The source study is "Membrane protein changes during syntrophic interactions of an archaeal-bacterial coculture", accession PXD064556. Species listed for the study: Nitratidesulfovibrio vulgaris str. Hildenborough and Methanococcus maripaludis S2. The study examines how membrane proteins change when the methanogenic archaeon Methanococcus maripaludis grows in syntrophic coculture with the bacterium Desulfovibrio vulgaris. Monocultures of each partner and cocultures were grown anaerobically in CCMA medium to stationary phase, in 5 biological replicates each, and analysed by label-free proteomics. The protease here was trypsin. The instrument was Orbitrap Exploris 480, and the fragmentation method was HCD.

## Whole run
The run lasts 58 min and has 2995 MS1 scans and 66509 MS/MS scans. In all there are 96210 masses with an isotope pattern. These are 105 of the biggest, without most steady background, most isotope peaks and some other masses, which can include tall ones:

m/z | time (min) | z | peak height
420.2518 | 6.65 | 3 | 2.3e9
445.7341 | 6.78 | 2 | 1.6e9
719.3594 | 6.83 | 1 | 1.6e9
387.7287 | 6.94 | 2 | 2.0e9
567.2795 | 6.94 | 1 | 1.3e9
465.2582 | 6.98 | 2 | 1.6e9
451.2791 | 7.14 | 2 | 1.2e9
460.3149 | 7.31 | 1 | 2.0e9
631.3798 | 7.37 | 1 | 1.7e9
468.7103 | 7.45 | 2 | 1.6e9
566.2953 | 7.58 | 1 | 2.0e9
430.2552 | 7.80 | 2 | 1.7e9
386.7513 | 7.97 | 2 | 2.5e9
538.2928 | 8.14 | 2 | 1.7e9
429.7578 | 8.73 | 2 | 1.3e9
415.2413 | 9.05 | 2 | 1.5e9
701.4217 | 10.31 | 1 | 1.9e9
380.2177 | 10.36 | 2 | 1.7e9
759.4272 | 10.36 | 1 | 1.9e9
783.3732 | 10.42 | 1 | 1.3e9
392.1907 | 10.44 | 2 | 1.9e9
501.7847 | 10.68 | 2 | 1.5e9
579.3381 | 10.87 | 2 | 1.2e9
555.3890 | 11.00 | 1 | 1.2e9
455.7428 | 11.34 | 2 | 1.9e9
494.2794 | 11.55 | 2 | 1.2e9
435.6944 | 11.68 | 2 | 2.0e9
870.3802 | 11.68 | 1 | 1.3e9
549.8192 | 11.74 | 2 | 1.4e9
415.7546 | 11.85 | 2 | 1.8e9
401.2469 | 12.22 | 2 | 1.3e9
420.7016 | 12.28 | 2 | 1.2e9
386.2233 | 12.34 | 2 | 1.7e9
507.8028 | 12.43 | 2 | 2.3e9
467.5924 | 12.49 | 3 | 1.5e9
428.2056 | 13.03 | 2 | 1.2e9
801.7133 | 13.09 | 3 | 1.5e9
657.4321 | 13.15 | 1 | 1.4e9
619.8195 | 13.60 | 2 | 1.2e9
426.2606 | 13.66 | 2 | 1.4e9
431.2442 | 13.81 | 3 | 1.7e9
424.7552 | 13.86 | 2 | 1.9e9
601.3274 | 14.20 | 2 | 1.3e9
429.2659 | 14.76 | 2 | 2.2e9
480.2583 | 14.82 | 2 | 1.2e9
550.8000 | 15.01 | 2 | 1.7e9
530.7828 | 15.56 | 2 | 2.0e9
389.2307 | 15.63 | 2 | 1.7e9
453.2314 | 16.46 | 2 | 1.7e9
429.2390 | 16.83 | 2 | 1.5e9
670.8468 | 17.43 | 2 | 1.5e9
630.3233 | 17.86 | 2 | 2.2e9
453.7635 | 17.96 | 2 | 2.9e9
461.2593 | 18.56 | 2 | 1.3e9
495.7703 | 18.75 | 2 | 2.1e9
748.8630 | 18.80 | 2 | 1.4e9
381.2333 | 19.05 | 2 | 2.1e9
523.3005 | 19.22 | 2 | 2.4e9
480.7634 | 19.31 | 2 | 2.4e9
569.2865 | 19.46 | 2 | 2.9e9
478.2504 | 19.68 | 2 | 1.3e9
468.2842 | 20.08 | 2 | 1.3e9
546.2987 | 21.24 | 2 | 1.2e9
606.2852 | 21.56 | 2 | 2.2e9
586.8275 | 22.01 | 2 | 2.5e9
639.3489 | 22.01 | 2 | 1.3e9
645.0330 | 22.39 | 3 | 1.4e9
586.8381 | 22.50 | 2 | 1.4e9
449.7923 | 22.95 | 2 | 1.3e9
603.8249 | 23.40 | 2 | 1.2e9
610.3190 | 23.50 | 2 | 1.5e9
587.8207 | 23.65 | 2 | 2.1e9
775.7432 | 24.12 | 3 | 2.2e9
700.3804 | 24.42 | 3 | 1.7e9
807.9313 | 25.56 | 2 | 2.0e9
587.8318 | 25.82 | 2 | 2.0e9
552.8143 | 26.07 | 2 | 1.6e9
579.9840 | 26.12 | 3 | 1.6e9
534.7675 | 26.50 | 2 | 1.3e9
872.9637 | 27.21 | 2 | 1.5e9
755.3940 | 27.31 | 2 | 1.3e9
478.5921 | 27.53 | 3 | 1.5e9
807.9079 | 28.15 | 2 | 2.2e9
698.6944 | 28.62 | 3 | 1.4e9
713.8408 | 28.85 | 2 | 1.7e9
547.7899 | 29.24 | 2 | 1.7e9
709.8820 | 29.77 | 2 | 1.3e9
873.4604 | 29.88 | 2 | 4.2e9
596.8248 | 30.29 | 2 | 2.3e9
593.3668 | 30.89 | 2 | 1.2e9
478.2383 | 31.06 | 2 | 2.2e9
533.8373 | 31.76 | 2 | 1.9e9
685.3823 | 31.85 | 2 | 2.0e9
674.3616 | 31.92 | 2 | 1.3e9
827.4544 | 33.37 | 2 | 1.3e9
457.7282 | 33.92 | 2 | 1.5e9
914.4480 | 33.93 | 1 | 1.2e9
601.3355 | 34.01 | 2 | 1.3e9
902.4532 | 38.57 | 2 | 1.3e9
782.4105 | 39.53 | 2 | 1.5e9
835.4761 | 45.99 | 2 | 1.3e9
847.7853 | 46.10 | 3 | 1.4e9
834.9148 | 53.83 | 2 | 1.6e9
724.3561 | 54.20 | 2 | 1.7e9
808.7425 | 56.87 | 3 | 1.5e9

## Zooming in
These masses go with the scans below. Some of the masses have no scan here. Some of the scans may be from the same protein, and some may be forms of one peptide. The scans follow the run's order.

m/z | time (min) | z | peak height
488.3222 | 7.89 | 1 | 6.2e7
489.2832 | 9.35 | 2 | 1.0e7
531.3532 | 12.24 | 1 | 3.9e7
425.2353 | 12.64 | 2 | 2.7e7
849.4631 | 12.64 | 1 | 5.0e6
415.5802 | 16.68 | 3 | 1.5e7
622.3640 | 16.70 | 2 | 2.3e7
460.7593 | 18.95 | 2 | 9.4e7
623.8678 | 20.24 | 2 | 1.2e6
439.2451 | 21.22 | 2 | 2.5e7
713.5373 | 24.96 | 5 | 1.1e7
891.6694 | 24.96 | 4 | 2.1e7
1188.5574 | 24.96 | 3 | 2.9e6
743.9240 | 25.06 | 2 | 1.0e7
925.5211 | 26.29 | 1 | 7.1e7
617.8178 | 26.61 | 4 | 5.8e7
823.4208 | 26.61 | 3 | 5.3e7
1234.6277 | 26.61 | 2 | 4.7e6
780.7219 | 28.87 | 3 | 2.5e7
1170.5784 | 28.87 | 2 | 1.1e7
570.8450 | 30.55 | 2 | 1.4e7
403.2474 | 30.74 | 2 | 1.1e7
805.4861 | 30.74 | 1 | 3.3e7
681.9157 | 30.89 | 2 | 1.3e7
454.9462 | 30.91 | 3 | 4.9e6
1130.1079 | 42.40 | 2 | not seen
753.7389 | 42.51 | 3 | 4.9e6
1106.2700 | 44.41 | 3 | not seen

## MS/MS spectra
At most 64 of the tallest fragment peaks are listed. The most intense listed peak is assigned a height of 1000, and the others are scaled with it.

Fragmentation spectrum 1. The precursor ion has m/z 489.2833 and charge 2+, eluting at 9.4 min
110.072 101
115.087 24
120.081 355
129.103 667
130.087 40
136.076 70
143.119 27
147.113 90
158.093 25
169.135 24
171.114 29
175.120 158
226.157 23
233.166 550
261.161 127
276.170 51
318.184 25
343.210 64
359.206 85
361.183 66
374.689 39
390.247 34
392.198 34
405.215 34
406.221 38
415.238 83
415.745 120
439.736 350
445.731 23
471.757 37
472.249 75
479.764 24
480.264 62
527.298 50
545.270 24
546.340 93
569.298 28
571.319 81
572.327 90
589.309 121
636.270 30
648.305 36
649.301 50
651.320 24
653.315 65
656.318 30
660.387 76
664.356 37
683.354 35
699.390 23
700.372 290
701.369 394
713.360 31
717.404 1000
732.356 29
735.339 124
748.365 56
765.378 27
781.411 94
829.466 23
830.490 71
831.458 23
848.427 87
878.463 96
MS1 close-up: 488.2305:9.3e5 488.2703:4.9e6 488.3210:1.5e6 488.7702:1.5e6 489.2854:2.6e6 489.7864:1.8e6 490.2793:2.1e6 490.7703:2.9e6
Ranked matches:
1) FIGNGVSRK | 99%
From: Glutamate synthase large subunit archaeal subunit 3 (MMP0082, Q6M136, Methanococcus maripaludis)
Ion assignments:
717.404  y7
129.103  y1-H2O
233.166  a2
120.081  imm F
700.372  y7-NH3
261.161  b2
415.745  y8++
546.340  y5
147.113  y1
359.206  y7++
660.387  y6
830.490  y8
343.210  VSR internal
130.087  y1-NH3
390.247  y3
171.114  IG internal
143.119  IG-CO internal
318.184  b3
831.458  b8
699.390  y7-H2O

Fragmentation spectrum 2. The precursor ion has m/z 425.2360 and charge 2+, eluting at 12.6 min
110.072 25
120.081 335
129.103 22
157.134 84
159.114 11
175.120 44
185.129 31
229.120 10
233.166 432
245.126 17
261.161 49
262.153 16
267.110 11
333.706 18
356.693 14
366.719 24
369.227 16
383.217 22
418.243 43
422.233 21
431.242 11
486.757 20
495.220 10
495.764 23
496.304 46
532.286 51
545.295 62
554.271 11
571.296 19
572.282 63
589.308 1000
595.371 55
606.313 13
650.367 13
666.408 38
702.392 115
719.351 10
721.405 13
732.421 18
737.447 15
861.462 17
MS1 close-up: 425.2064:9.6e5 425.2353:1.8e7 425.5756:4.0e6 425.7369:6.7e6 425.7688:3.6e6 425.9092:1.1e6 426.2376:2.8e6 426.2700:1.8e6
Compared with scan 1, the neutral mass is about 128.09 Da lighter. Recurring here: that scan's b2. Moved by the same mass: scan 1's y3 to 262.153 (y2 here), y5 to 418.243 (y4 here), y6 to 532.286 (y5 here), y7 to 589.308 (y6 here), y8 to 702.392 (y7 here).
Ranked matches:
1) FIGNGVSR | 99%
From: Glutamate synthase large subunit archaeal subunit 3 (MMP0082, Q6M136, Methanococcus maripaludis)
Ion assignments:
589.308  y6
233.166  a2
120.081  imm F
702.392  y7
572.282  y6-NH3
532.286  y5
261.161  b2
175.120  y1
418.243  y4
571.296  b6-NH3
245.126  y2-NH3
262.153  y2

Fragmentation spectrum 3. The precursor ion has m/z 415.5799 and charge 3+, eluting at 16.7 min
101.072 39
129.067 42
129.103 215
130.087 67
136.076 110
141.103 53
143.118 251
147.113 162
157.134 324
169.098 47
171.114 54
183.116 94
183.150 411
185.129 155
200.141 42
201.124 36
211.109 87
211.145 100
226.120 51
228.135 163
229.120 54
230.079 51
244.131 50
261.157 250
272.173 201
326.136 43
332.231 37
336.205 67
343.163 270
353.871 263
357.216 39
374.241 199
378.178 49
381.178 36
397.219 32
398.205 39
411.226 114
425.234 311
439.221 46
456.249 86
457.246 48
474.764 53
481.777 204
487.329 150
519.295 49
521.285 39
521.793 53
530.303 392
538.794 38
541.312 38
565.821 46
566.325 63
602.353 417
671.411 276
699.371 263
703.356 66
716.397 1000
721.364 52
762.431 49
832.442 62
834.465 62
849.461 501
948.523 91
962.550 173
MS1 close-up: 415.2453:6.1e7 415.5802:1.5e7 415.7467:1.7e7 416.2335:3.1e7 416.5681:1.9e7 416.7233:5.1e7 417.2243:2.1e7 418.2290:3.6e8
Ranked matches:
1) IAPISSRPFQK as its M+1 isotope | 99%
From: Glutamate synthase large subunit archaeal subunit 3 (MMP0082, Q6M136, Methanococcus maripaludis)
Ion assignments:
849.461  y7
530.303  y9++
157.134  a2
425.234  y7++
353.871  y9+++
129.103  y1-H2O
481.777  y8++
962.550  y8
147.113  y1
185.129  b2
130.087  y1-NH3
566.325  y10++ isotope
832.442  y7-NH3
521.793  y9-NH3++
762.431  y6
519.295  y4
565.821  y10++
101.072  imm Q
541.312  PISSR internal

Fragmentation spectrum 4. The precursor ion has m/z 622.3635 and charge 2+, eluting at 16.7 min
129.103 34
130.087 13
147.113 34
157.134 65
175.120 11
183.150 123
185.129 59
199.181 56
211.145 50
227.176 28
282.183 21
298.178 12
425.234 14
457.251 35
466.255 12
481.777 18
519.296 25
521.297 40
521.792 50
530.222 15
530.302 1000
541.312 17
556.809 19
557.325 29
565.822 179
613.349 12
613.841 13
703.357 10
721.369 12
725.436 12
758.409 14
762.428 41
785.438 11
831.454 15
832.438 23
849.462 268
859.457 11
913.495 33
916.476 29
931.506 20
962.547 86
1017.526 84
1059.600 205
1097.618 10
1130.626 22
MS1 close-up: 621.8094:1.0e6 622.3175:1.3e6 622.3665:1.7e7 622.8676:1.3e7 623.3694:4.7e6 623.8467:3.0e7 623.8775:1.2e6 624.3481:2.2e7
Ranked matches:
1) IAPISSRPFQK | 99%
From: Glutamate synthase large subunit archaeal subunit 3 (MMP0082, Q6M136, Methanococcus maripaludis)
Ion assignments:
530.302  y9++
849.462  y7
1059.600  y9
565.822  y10++
183.150  PI-CO internal
962.547  y8
157.134  a2
185.129  b2
521.792  y9-NH3++
211.145  PI internal
762.428  y6
521.297  y9-H2O++
147.113  y1
129.103  y1-H2O
519.296  y4
832.438  y7-NH3
282.183  b3
481.777  y8++
541.312  PISSR internal
831.454  y7-H2O
425.234  y7++
130.087  y1-NH3
298.178  PIS internal
725.436  b7
1097.618  b10
Likely interfering peptide: ILTGTSNPELAK, 2+, precursor 622.35. Ions: b2 227.176, y7 758.409, y8 859.457, y9 916.476, y10 1017.526

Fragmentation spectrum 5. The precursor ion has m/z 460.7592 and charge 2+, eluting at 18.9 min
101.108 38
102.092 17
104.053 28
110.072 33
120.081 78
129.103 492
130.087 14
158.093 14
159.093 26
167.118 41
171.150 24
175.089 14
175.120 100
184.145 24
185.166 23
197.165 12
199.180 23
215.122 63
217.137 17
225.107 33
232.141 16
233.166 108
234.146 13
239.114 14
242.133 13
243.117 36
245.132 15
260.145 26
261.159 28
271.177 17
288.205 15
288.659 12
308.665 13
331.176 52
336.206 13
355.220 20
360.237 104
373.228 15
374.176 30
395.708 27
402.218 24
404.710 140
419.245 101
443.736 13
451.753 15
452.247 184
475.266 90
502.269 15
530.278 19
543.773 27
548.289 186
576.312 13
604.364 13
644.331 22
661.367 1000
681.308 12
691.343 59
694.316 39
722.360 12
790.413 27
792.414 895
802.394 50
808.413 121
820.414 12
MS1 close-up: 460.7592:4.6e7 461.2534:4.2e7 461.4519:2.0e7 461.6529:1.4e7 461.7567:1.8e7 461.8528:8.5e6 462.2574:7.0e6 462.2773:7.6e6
Ranked matches:
1) KMLEMLR | 99%
From: Stress-response A/B barrel domain-containing protein (DVU_3118, Q726I9, Nitratidesulfovibrio vulgaris)
Ion assignments:
661.367  y5
792.414  y6
548.289  y4
452.247  p-NH3++
419.245  y3
175.120  y1
101.108  a1
243.117  b2-NH3
374.176  MLE internal
104.053  imm M
260.145  b2
402.218  y3-NH3
355.220  b3-H2O
530.278  y4-H2O
271.177  y2-NH3
217.137  ML-CO internal
502.269  b4
245.132  ML internal
373.228  b3
451.753  p-H2O++
288.205  y2
158.093  y1-NH3
242.133  b2-H2O
Likely interfering peptide: VVHTPAHTEGGLTVLVDTDKGR, 5+, precursor 461.25. Ions: y2 232.141, b3 336.206, y3 360.237, y4 475.266, y5 576.312, y6 691.343, y7 790.413

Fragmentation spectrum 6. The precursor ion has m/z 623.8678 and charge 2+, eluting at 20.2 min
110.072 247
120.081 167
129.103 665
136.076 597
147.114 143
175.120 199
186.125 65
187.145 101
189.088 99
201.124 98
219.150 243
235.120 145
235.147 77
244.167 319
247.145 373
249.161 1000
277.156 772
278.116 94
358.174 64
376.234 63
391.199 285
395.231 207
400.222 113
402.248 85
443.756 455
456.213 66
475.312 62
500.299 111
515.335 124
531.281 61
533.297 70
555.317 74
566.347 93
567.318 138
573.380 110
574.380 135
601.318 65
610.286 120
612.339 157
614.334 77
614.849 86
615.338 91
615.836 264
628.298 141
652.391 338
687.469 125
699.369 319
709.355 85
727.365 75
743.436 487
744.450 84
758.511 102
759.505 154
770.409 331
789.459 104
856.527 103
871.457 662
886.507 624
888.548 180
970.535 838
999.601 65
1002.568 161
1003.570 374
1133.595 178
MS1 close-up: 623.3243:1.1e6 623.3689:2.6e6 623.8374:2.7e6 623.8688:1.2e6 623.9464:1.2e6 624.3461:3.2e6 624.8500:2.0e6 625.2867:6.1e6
Ranked matches: unidentified

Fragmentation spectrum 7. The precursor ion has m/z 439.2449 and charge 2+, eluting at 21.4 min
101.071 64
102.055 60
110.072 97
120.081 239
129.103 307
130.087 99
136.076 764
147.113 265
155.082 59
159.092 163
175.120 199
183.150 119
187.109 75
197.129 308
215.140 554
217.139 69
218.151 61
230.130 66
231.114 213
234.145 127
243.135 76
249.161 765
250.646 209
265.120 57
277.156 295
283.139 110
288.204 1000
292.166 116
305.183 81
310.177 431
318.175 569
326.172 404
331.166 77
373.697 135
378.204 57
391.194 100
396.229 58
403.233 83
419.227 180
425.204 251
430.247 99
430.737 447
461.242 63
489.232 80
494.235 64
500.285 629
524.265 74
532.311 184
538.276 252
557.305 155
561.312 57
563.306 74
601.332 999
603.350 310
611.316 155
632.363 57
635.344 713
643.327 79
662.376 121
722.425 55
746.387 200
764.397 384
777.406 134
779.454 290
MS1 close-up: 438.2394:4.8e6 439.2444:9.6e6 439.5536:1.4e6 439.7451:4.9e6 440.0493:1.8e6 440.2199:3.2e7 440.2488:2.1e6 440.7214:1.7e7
Ranked matches:
1) LYTPDLR | 99%
From: Glutamate synthase large subunit archaeal subunit 3 (MMP0082, Q6M136, Methanococcus maripaludis)
Ion assignments:
288.204  y2
601.332  y5
249.161  a2
136.076  imm Y
500.285  y4
326.172  PDL internal
764.397  y6
277.156  b2
250.646  y4++
746.387  y6-H2O
175.120  y1
373.697  y6-H2O++
292.166  y5-H2O++
403.233  y3
265.120  YT internal
378.204  b3

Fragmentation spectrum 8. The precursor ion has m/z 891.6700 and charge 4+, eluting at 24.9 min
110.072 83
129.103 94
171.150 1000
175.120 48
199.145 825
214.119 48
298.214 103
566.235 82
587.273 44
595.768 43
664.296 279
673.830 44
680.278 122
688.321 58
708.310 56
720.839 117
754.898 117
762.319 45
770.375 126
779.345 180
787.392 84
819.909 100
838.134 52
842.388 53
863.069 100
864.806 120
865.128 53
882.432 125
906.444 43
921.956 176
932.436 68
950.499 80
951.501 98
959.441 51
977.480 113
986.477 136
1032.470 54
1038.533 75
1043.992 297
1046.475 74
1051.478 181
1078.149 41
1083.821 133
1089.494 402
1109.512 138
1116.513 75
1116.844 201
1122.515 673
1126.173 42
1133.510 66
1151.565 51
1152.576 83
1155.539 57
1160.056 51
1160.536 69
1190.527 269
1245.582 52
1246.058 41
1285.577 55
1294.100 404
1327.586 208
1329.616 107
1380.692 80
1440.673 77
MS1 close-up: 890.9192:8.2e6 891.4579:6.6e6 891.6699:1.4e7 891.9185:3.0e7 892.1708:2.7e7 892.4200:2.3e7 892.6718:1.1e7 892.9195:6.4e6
Ranked matches:
1) VVVNGNADHAPGNTMDEGFVVIHGSSGDVTGHSMR | 99%
From: Glutamate synthase large subunit archaeal subunit 3 (MMP0082, Q6M136, Methanococcus maripaludis)
Ion assignments:
171.150  a2
199.145  b2
1122.515  y33+++
1294.100  y25++
1089.494  y32+++
1043.992  y20++
664.296  y13++
1190.527  y12
1327.586  y13
1051.478  y31+++
921.956  y18++
1109.512  y21++
986.477  y19++
770.375  y15++
720.839  y14++
977.480  b10
1329.616  y26++
298.214  b3
819.909  y16++
863.069  y25+++
787.392  y7
110.072  imm H
1440.673  y14
1046.475  y10
932.436  y27+++
1133.510  y11
688.321  y6
1155.539  y34+++
1285.577  y25-NH3++
1032.470  y30+++
959.441  y9
175.120  y1
214.119  VN internal
673.830  b14++
587.273  y5
906.444  b9
595.768  y12++

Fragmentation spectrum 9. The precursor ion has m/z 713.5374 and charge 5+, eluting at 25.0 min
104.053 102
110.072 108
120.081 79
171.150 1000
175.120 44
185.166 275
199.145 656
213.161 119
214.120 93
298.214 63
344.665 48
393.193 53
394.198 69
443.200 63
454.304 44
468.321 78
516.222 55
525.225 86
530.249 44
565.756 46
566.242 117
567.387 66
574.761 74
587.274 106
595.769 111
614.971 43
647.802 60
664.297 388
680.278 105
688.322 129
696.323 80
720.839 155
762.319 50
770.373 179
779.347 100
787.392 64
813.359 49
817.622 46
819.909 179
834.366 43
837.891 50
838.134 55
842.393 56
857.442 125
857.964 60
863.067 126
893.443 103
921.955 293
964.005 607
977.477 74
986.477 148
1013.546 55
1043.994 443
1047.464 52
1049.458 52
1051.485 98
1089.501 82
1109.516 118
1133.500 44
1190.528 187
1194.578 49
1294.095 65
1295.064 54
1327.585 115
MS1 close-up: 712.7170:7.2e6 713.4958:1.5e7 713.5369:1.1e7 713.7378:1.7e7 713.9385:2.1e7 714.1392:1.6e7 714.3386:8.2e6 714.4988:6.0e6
The same neutral mass as scan 8, in a different charge state and at about the same time. The peaks in common include that scan's y15++, y16++, y18++, y19++, y20++, y21++, y25++ and y25+++.
Ranked matches:
1) VVVNGNADHAPGNTMDEGFVVIHGSSGDVTGHSMR | 99%
From: Glutamate synthase large subunit archaeal subunit 3 (MMP0082, Q6M136, Methanococcus maripaludis)
Ion assignments:
171.150  a2
199.145  b2
1043.994  y20++
664.297  y13++
921.955  y18++
185.166  VI-CO internal
1190.528  y12
819.909  y16++
770.373  y15++
720.839  y14++
986.477  y19++
688.322  y6
863.067  y25+++
213.161  VI internal
1109.516  y21++
1327.585  y13
595.769  y12++
110.072  imm H
587.274  y5
893.443  y17++
104.053  imm M
214.120  VN internal
696.323  y20+++
120.081  imm F
977.477  b10
394.198  y7++
1294.095  y25++
787.392  y7
298.214  b3
443.200  y13+++
393.193  y3
344.665  y6++
175.120  y1
1133.500  y11
530.249  y4
614.971  y18+++

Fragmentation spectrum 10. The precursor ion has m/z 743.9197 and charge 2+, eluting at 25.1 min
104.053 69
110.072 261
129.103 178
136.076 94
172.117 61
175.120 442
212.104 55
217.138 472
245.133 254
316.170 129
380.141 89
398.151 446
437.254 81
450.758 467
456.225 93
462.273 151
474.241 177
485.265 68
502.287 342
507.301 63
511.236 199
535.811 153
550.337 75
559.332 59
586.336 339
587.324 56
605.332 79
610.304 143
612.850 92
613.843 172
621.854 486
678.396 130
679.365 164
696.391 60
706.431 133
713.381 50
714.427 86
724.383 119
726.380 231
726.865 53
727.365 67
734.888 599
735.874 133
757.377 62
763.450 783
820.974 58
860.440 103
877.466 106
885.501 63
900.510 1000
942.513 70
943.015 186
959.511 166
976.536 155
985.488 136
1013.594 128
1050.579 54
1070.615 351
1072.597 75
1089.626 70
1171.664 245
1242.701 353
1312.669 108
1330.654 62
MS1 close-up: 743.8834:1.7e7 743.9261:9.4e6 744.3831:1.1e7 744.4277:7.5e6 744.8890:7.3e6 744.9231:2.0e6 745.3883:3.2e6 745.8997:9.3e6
Ranked matches:
1) MIATGIHGGVIYVR | 99%
From: Glutamate synthase large subunit archaeal subunit 3 (MMP0082, Q6M136, Methanococcus maripaludis)
Ion assignments:
900.510  y8
763.450  y7
621.854  y12++
217.138  a2
450.758  y8++
175.120  y1
1242.701  y12
1070.615  y10
586.336  y11++
110.072  imm H
245.133  b2
1171.664  y11
474.241  b5
535.811  y10++
706.431  y6
678.396  y13++
316.170  b3
1013.594  y9
724.383  b7
136.076  imm Y
456.225  b5-H2O
612.850  y12-H2O++
437.254  y3
550.337  y4
104.053  imm M
507.301  y9++
696.391  a7
559.332  a6
587.324  b6
1050.579  b11
Likely interfering peptide: EMHIVFLDNGRR, 2+, precursor 743.89. Ions: b3 398.151, y4 502.287, b4 511.236, b5 610.304, b6 757.377, y7 877.466, y8 976.536, b8 985.488, y9 1089.626

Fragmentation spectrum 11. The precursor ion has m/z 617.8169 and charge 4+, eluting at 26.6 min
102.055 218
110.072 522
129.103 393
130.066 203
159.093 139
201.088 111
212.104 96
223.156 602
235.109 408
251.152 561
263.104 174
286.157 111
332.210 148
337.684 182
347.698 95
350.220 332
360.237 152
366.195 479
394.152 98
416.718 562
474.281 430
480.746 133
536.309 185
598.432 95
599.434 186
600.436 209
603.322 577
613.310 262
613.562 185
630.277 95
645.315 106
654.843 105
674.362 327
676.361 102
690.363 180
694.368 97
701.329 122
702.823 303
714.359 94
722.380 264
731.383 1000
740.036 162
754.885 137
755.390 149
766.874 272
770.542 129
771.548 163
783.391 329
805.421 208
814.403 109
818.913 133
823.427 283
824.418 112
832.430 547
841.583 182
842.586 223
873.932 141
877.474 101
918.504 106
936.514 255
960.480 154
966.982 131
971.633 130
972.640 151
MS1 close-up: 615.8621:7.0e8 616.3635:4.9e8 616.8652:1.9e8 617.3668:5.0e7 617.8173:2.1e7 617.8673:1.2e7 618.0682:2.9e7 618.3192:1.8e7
Ranked matches:
1) HIVWWTLKDEAEGATGAENGRK | 99%
From: Stress-response A/B barrel domain-containing protein (DVU_3118, Q726I9, Nitratidesulfovibrio vulgaris)
Ion assignments:
731.383  y7
223.156  a2
603.322  y5
416.718  y8++
251.152  b2
832.430  y8
110.072  imm H
366.195  y7++
474.281  y4
129.103  y1-H2O
350.220  b3
783.391  b13++
674.362  y6
702.823  y14++
823.427  b6
766.874  y15++
722.380  b5
613.310  p-H2O++++
936.514  b7
102.055  imm E
805.421  b6-H2O
613.562  p-NH3++++
337.684  y6++
690.363  b11++
740.036  y20+++
960.480  y10
360.237  y3
755.390  b12++ isotope
332.210  b3-H2O
873.932  y17++
159.093  imm W
754.885  b12++
480.746  y10++
818.913  b14++
966.982  y18++
201.088  EA internal
286.157  VW internal
918.504  b7-H2O
645.315  y13++
654.843  b10++
714.359  y7-NH3

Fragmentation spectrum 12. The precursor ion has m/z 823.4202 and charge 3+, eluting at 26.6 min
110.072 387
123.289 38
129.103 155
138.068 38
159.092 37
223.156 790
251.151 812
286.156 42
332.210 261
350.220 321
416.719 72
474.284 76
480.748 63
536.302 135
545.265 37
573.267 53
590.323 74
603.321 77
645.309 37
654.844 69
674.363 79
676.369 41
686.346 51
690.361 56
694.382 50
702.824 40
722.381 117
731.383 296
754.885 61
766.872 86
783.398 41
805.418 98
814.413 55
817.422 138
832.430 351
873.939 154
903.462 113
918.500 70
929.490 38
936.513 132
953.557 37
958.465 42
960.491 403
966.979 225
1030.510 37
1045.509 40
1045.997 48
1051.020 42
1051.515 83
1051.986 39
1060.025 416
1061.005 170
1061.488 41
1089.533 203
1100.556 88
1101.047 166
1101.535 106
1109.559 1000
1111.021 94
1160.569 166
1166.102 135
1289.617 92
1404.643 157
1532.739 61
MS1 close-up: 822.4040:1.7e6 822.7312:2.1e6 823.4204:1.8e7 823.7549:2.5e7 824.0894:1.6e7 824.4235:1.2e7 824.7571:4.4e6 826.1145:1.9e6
The same neutral mass as scan 11, in a different charge state and at about the same time. The peaks in common include scan 11's y8++, y10, y10++, y13++, y14++, y15++, y17++ and y18++.
Ranked matches:
1) HIVWWTLKDEAEGATGAENGRK | 99%
From: Stress-response A/B barrel domain-containing protein (DVU_3118, Q726I9, Nitratidesulfovibrio vulgaris)
Ion assignments:
1109.559  y20++
251.151  b2
223.156  a2
1060.025  y19++
960.491  y10
110.072  imm H
832.430  y8
350.220  b3
731.383  y7
332.210  b3-H2O
966.979  y18++
1089.533  y11
1101.047  y20-NH3++
1160.569  y12
1404.643  y14
129.103  y1-H2O
873.939  y17++
817.422  p-H2O+++
536.302  b4
1166.102  y21++
936.513  b7
722.381  b5
903.462  y9
805.418  b6-H2O
1289.617  y13
1100.556  y20-H2O++
766.872  y15++
1051.515  y19-NH3++
674.363  y6
603.321  y5
474.284  y4
590.323  b9++
416.719  y8++
918.500  b7-H2O
654.844  b10++
480.748  y10++
1532.739  y15
754.885  b12++
690.361  b11++
814.413  y8-H2O
694.382  a5
1045.997  b19-H2O++
958.465  y18-NH3++
1051.020  y19-H2O++
286.156  VW internal
783.398  b13++
702.824  y14++
645.309  y13++
545.265  y11++
159.092  imm W

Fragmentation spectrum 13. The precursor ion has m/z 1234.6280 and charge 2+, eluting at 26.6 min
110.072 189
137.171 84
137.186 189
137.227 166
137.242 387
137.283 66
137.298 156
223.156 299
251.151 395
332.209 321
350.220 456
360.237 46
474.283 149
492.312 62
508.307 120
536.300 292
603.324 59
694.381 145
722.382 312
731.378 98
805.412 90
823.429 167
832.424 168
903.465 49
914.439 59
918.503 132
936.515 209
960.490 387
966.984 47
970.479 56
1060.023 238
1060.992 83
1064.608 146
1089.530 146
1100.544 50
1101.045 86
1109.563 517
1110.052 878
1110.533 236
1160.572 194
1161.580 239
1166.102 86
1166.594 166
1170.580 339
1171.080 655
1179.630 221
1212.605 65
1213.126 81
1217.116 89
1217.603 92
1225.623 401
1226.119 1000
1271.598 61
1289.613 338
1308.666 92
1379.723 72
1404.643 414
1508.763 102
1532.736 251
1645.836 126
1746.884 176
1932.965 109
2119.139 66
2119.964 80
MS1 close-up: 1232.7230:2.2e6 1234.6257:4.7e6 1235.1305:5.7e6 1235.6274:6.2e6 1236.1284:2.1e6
The same neutral mass as scan 12, at another charge and at about the same time. Recurring here: that scan's y12, y13, y14, y15, y18++, y19++, y20++ and y21++.
Ranked matches:
1) HIVWWTLKDEAEGATGAENGRK | 99%
From: Stress-response A/B barrel domain-containing protein (DVU_3118, Q726I9, Nitratidesulfovibrio vulgaris)
Ion assignments:
1226.119  p-NH3++
1109.563  y20++
350.220  b3
1404.643  y14
1225.623  p-H2O++
251.151  b2
960.490  y10
1289.613  y13
332.209  b3-H2O
722.382  b5
223.156  a2
536.300  b4
1532.736  y15
1161.580  b21++
1060.023  y19++
1179.630  b9
936.515  b7
1160.572  y12
110.072  imm H
1746.884  y17
832.424  y8
823.429  b6
1166.594  y21++ isotope
474.283  y4
1064.608  b8
1089.530  y11
918.503  b7-H2O
1645.836  y16
508.307  a4
1932.965  y18
1508.763  b12
731.378  y7
1308.666  b10
805.412  b6-H2O
1166.102  y21++
1101.045  y20-NH3++
1379.723  b11
1271.598  y13-H2O
603.324  y5
1100.544  y20-H2O++
903.465  y9
966.984  y18++
360.237  y3

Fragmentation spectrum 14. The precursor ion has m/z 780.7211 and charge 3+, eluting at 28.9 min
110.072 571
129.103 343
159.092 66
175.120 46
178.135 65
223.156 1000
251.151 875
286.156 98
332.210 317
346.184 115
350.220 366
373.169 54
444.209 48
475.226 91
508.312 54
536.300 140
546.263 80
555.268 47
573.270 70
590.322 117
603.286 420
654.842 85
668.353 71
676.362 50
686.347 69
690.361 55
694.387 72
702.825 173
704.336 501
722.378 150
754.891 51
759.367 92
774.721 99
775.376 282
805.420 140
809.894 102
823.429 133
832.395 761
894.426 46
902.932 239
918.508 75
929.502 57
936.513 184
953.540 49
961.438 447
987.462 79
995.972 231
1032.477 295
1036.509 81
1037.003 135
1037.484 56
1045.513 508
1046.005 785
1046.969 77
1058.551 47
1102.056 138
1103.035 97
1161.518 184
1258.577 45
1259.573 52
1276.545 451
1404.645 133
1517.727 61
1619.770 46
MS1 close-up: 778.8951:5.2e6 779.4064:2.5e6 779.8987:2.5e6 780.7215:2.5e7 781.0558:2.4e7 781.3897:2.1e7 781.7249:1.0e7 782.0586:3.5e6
Against scan 11, the neutral mass is about 128.10 Da lighter. Recurring here: that scan's b2, b3, b5, b6, b7, b10++, b11++ and b12++. Moved by the same mass: that scan's y4 to 346.184 (y3 here), y5 to 475.226 (y4 here), y6 to 546.263 (y5 here), y7 to 603.286 (y6 here), y8 to 704.336 (y7 here).
Ranked matches:
1) HIVWWTLKDEAEGATGAENGR | 99%
From: Stress-response A/B barrel domain-containing protein (DVU_3118, Q726I9, Nitratidesulfovibrio vulgaris)
Ion assignments:
223.156  a2
251.151  b2
1046.005  b19-H2O++
832.395  y9
110.072  imm H
1045.513  y19++
704.336  y7
1276.545  y13
961.438  y10
603.286  y6
350.220  b3
332.210  b3-H2O
1032.477  y11
775.376  y8
902.932  y17++
995.972  y18++
936.513  b7
1161.518  y12
702.825  y14++
722.378  b5
805.420  b6-H2O
536.300  b4
1102.056  y20++
1037.003  y19-NH3++
823.429  b6
1404.645  y14
590.322  b9++
346.184  y3
809.894  y16++
774.721  p-H2O+++
286.156  VW internal
759.367  y15++
475.226  y4
654.842  b10++
1036.509  y19-H2O++
546.263  y5
987.462  y18-NH3++
918.508  b7-H2O
694.387  a5
159.092  imm W
1517.727  y15
690.361  b11++
373.169  WW internal
754.891  b12++
444.209  KDEA internal
894.426  y17-NH3++
175.120  y1

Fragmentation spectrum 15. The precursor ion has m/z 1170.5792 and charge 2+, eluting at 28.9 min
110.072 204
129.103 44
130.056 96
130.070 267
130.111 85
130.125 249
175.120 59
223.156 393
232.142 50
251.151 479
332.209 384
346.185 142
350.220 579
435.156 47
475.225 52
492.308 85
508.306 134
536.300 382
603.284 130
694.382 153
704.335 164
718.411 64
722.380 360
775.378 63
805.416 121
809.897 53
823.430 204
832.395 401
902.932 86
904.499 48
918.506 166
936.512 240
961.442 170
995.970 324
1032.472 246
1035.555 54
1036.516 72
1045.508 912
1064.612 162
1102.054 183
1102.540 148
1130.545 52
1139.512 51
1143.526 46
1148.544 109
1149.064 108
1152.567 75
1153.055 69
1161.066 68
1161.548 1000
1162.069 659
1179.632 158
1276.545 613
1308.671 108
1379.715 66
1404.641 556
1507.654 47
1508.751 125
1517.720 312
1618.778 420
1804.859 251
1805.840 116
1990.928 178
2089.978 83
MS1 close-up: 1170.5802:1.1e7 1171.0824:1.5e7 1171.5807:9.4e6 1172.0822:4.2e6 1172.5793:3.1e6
Same neutral mass as scan 14, in a different charge state and at about the same time. Shared peaks include that scan's y13, y14, y15, y16++, y17++, y18++, y19++ and y20++.
Ranked matches:
1) HIVWWTLKDEAEGATGAENGR | 99%
From: Stress-response A/B barrel domain-containing protein (DVU_3118, Q726I9, Nitratidesulfovibrio vulgaris)
Ion assignments:
1045.508  y19++
1162.069  p-NH3++
1276.545  y13
350.220  b3
1404.641  y14
251.151  b2
1618.778  y16
832.395  y9
223.156  a2
332.209  b3-H2O
536.300  b4
722.380  b5
995.970  y18++
1517.720  y15
1804.859  y17
1032.472  y11
936.512  b7
110.072  imm H
823.430  b6
1102.054  y20++
1990.928  y18
961.442  y10
918.506  b7-H2O
704.335  y7
1064.612  b8
1179.632  b9
694.382  a5
346.185  y3
508.306  a4
603.284  y6
1508.751  b12
805.416  b6-H2O
1308.671  b10
902.932  y17++
2089.978  y19
1379.715  b11
775.378  y8
175.120  y1
809.897  y16++
475.225  y4
232.142  y2

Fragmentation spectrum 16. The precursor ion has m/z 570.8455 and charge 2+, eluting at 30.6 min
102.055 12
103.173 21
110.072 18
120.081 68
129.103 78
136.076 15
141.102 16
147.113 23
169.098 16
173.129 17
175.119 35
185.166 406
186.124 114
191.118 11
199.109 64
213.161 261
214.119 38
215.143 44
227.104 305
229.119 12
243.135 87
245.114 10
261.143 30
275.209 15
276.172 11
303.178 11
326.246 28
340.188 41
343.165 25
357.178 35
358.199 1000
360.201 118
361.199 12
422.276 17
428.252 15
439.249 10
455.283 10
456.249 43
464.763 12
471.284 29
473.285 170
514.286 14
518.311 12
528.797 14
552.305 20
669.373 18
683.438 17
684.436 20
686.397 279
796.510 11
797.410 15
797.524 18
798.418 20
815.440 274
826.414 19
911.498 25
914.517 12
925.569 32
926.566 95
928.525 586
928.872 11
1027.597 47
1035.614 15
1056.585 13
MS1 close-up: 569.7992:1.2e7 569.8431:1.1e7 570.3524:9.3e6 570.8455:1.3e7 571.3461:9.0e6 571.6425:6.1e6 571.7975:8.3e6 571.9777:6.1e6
Ranked matches:
1) LVLENVLGQR | 99%
From: Glutamate synthase large subunit archaeal subunit 3 (MMP0082, Q6M136, Methanococcus maripaludis)
Ion assignments:
928.525  y8
185.166  a2
686.397  y6
815.440  y7
213.161  b2
473.285  y4
360.201  y3
186.124  NV-CO internal
243.135  LE internal
1027.597  y9
456.249  VLEN internal
214.119  NV internal
357.178  LEN internal
175.119  y1
326.246  b3
343.165  ENV internal
911.498  y8-NH3
798.418  y7-NH3
552.305  b5-NH3
669.373  y6-NH3
102.055  imm E
464.763  y8++
303.178  y2
455.283  b4

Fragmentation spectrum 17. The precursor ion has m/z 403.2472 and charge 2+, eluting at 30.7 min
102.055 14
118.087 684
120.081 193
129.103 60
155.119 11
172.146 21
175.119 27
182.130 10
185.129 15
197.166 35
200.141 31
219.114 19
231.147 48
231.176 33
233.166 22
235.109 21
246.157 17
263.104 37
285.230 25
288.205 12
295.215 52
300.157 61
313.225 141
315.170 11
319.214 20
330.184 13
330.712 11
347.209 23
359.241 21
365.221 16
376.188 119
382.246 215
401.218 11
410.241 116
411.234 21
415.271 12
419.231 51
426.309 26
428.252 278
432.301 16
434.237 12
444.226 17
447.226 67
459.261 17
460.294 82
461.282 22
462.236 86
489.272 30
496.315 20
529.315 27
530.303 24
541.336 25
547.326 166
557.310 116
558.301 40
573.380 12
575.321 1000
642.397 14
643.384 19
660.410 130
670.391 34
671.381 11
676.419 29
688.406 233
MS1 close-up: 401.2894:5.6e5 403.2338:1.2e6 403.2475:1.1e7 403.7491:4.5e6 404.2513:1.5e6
Ranked matches:
1) KAIDFIV | 98%
From: Stress-response A/B barrel domain-containing protein (DVU_3118, Q726I9, Nitratidesulfovibrio vulgaris)
Ion assignments:
575.321  b5
118.087  y1
428.252  b4
688.406  b6
120.081  imm F
547.326  a5
313.225  b3
660.410  a6
376.188  IDF internal
410.241  b4-H2O
557.310  b5-H2O
447.226  AIDF internal
300.157  AID internal
295.215  b3-H2O
263.104  DF internal
670.391  b6-H2O
200.141  b2
489.272  IDFI internal
285.230  a3
235.109  DF-CO internal
172.146  a2
185.129  AI internal
671.381  b6-NH3
182.130  b2-H2O

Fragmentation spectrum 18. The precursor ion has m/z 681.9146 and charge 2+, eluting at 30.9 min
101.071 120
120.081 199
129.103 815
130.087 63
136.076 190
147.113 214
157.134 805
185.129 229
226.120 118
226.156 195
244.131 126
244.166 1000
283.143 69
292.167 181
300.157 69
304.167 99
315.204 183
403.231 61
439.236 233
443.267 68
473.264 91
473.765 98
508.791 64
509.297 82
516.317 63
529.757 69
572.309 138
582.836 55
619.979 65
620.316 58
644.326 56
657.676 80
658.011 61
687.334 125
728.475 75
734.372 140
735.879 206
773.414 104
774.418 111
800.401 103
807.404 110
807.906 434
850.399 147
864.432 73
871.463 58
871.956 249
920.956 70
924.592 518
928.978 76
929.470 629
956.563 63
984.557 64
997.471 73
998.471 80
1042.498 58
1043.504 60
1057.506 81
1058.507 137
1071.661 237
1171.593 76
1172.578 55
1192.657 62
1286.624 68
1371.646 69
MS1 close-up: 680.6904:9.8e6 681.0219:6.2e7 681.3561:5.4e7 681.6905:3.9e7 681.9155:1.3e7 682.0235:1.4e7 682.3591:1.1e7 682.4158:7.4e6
Ranked matches:
1) YKFPVLVIGGAAK | 99%
From: Glutamate synthase large subunit archaeal subunit 3 (MMP0082, Q6M136, Methanococcus maripaludis)
Ion assignments:
129.103  y1-H2O
924.592  y10
1071.661  y11
439.236  b3
147.113  y1
120.081  imm F
136.076  imm Y
292.167  b2
728.475  y8
130.087  y1-NH3
516.317  y6
403.231  y5
Likely interfering peptide: ALDKFVRDVFYDEQAPK, 3+, precursor 681.02. Ions: b2 185.129, y2 244.166, b3 300.157, y3 315.204, y4 443.267, y5 572.309, y6 687.334, y7 850.399, y8 997.471

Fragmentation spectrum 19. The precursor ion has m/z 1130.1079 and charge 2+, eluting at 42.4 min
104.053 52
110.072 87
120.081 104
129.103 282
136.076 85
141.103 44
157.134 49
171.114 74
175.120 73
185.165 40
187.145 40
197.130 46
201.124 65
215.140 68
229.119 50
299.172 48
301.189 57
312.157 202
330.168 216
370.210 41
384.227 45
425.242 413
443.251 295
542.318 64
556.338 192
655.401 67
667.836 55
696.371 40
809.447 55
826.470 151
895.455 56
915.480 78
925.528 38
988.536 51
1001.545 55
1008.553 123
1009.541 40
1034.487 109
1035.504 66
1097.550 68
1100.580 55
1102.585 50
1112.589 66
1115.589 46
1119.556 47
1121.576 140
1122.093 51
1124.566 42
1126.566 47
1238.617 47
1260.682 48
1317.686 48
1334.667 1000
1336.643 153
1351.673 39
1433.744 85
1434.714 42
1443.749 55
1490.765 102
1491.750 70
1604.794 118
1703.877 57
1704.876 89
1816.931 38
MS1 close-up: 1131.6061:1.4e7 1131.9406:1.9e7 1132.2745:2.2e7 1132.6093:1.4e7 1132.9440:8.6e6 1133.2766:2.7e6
Ranked matches:
1) DLTIIVNGVPGGDLGMFMKGPK | 99%
From: Glutamate synthase large subunit archaeal subunit 3 (MMP0082, Q6M136, Methanococcus maripaludis)
Ion assignments:
1334.667  y13
425.242  b4-H2O
443.251  b4
129.103  y1-H2O
330.168  b3
312.157  b3-H2O
556.338  b5
826.470  b8
1121.576  p-NH3++
1008.553  y9
1604.794  y16
120.081  imm F
1490.765  y15
1704.876  y17 isotope
1433.744  y14
171.114  LG internal
215.140  LT internal
655.401  b6
201.124  a2
301.189  y3
1703.877  y17
895.455  y8
809.447  b8-NH3
667.836  y13++
104.053  imm M
229.119  b2
197.130  VP internal
384.227  IVNG internal
370.210  VNGV internal
187.145  LT-CO internal
1816.931  y18
925.528  b9

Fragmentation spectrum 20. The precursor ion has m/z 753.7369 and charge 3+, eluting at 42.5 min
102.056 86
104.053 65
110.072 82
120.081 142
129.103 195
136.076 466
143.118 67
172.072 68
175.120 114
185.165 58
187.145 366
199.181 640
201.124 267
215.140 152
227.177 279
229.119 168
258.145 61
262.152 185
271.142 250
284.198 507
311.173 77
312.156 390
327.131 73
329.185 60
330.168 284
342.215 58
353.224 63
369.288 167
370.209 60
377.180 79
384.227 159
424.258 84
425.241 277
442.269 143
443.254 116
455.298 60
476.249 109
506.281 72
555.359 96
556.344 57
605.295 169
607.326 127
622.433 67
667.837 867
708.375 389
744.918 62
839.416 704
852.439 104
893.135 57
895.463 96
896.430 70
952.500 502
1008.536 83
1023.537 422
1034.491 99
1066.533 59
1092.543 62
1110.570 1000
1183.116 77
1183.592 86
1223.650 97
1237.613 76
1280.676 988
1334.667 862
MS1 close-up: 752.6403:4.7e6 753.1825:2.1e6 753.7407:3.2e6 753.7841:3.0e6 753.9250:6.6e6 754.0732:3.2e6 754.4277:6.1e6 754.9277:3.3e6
Same neutral mass as scan 19, in a different charge state and at about the same time. Shared peaks include that scan's b2, b3, b4, y8, y9, y13 and y13++.
Ranked matches:
1) DLTIIVNGVPGGDLGMFMKGPK | 90%
From: Glutamate synthase large subunit archaeal subunit 3 (MMP0082, Q6M136, Methanococcus maripaludis)
Ion assignments:
667.837  y13++
1334.667  y13
312.156  b3-H2O
330.168  b3
425.241  b4-H2O
201.124  a2
271.142  VNG internal
129.103  y1-H2O
229.119  b2
384.227  IVNG internal
120.081  imm F
443.254  b4
852.439  y17++
895.463  y8
1008.536  y9
311.173  GVPG internal
1237.613  y12
327.131  PGGD internal
104.053  imm M
370.209  VNGV internal
Likely interfering peptide: IIGLSALMTTTMVR, 2+, precursor 753.92. Ions: y1 175.120, b2 227.177, b3 284.198, y4 506.281, y5 607.326, y6 708.375, y7 839.416, y8 952.500, y9 1023.537, y10 1110.570, y11 1223.650, y12 1280.676

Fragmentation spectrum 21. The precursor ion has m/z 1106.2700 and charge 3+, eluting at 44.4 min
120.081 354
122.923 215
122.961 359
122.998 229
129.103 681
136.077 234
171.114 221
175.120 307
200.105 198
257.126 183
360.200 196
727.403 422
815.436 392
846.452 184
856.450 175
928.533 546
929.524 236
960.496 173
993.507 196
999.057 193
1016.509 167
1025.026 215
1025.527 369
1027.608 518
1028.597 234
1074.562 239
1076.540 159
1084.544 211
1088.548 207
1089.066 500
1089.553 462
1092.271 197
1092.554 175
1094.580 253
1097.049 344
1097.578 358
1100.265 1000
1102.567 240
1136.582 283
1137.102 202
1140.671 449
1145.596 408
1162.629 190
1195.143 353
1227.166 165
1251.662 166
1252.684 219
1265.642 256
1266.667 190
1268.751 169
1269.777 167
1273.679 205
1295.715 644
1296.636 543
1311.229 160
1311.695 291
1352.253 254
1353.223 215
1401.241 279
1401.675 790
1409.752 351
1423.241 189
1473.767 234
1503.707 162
Against scan 16, this peptide measures about 2176.11 Da heavier. Shared peaks include scan 16's y1, y3, y7, y8 and y9.
Ranked matches:
1) ELNEKIHEVLDENKDLEKLVLENVLGQR | 99%
From: Glutamate synthase large subunit archaeal subunit 3 (MMP0082, Q6M136, Methanococcus maripaludis)
Ion assignments:
1100.265  p-H2O+++
1295.715  y22++
928.533  y8
1027.608  y9
1089.066  b18++
1140.671  y10
727.403  b6
1145.596  b19++
815.436  y7
1025.527  b17++ isotope
1195.143  b20++
175.120  y1
1136.582  b19-H2O++
1352.253  y23++
1074.562  b9-H2O
171.114  LG internal
1025.026  b17++
1137.102  b19-NH3++
360.200  y3
993.507  b8
999.057  y17++
1162.629  y20++
846.452  b7-H2O
1092.554  b9
960.496  b16++
1268.751  y11
1016.509  b17-NH3++
1251.662  b21++
1227.166  y21++

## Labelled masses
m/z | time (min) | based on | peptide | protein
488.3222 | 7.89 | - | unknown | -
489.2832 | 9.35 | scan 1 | FIGNGVSRK | Glutamate synthase large subunit archaeal subunit 3 (Q6M136)
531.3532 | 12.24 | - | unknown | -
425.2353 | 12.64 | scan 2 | FIGNGVSR | Glutamate synthase large subunit archaeal subunit 3 (Q6M136)
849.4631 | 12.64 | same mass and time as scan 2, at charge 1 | FIGNGVSR | Glutamate synthase large subunit archaeal subunit 3 (Q6M136)
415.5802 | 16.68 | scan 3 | IAPISSRPFQK as its M+1 isotope | Glutamate synthase large subunit archaeal subunit 3 (Q6M136)
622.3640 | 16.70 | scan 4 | IAPISSRPFQK | Glutamate synthase large subunit archaeal subunit 3 (Q6M136)
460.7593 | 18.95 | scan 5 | KMLEMLR | Stress-response A/B barrel domain-containing protein (Q726I9)
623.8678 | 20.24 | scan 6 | unknown | -
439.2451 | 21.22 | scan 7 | LYTPDLR | Glutamate synthase large subunit archaeal subunit 3 (Q6M136)
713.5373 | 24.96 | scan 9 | VVVNGNADHAPGNTMDEGFVVIHGSSGDVTGHSMR | Glutamate synthase large subunit archaeal subunit 3 (Q6M136)
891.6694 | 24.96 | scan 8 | VVVNGNADHAPGNTMDEGFVVIHGSSGDVTGHSMR | Glutamate synthase large subunit archaeal subunit 3 (Q6M136)
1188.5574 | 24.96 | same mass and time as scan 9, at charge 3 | VVVNGNADHAPGNTMDEGFVVIHGSSGDVTGHSMR | Glutamate synthase large subunit archaeal subunit 3 (Q6M136)
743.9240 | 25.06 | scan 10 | MIATGIHGGVIYVR | Glutamate synthase large subunit archaeal subunit 3 (Q6M136)
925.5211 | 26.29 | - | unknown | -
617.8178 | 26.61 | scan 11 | HIVWWTLKDEAEGATGAENGRK | Stress-response A/B barrel domain-containing protein (Q726I9)
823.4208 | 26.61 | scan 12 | HIVWWTLKDEAEGATGAENGRK | Stress-response A/B barrel domain-containing protein (Q726I9)
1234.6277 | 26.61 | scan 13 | HIVWWTLKDEAEGATGAENGRK | Stress-response A/B barrel domain-containing protein (Q726I9)
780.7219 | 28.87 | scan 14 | HIVWWTLKDEAEGATGAENGR | Stress-response A/B barrel domain-containing protein (Q726I9)
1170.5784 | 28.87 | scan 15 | HIVWWTLKDEAEGATGAENGR | Stress-response A/B barrel domain-containing protein (Q726I9)
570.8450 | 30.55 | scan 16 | LVLENVLGQR | Glutamate synthase large subunit archaeal subunit 3 (Q6M136)
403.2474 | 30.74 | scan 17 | KAIDFIV | Stress-response A/B barrel domain-containing protein (Q726I9)
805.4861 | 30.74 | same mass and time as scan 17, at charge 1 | KAIDFIV | Stress-response A/B barrel domain-containing protein (Q726I9)
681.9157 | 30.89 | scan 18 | YKFPVLVIGGAAK | Glutamate synthase large subunit archaeal subunit 3 (Q6M136)
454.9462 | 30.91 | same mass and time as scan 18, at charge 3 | YKFPVLVIGGAAK | Glutamate synthase large subunit archaeal subunit 3 (Q6M136)
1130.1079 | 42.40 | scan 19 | DLTIIVNGVPGGDLGMFMKGPK | Glutamate synthase large subunit archaeal subunit 3 (Q6M136)
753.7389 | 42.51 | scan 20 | DLTIIVNGVPGGDLGMFMKGPK | Glutamate synthase large subunit archaeal subunit 3 (Q6M136)
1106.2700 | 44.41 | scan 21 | ELNEKIHEVLDENKDLEKLVLENVLGQR | Glutamate synthase large subunit archaeal subunit 3 (Q6M136)

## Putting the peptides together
- Scans 1, 2, 3, 4, 7, 8, 9, 10, 16, 18, 19, 20 and 21: 10 peptides of Glutamate synthase large subunit archaeal subunit 3 (MMP0082, Q6M136, Methanococcus maripaludis). These scans cover residues 22-115, 138-150, 179-192 and 246-263 of its 263 residues.
- Scans 5, 11, 12, 13, 14, 15 and 17: 4 peptides of Stress-response A/B barrel domain-containing protein (DVU_3118, Q726I9, Nitratidesulfovibrio vulgaris). These scans cover residues 4-31 and 95-101 of its 101 residues.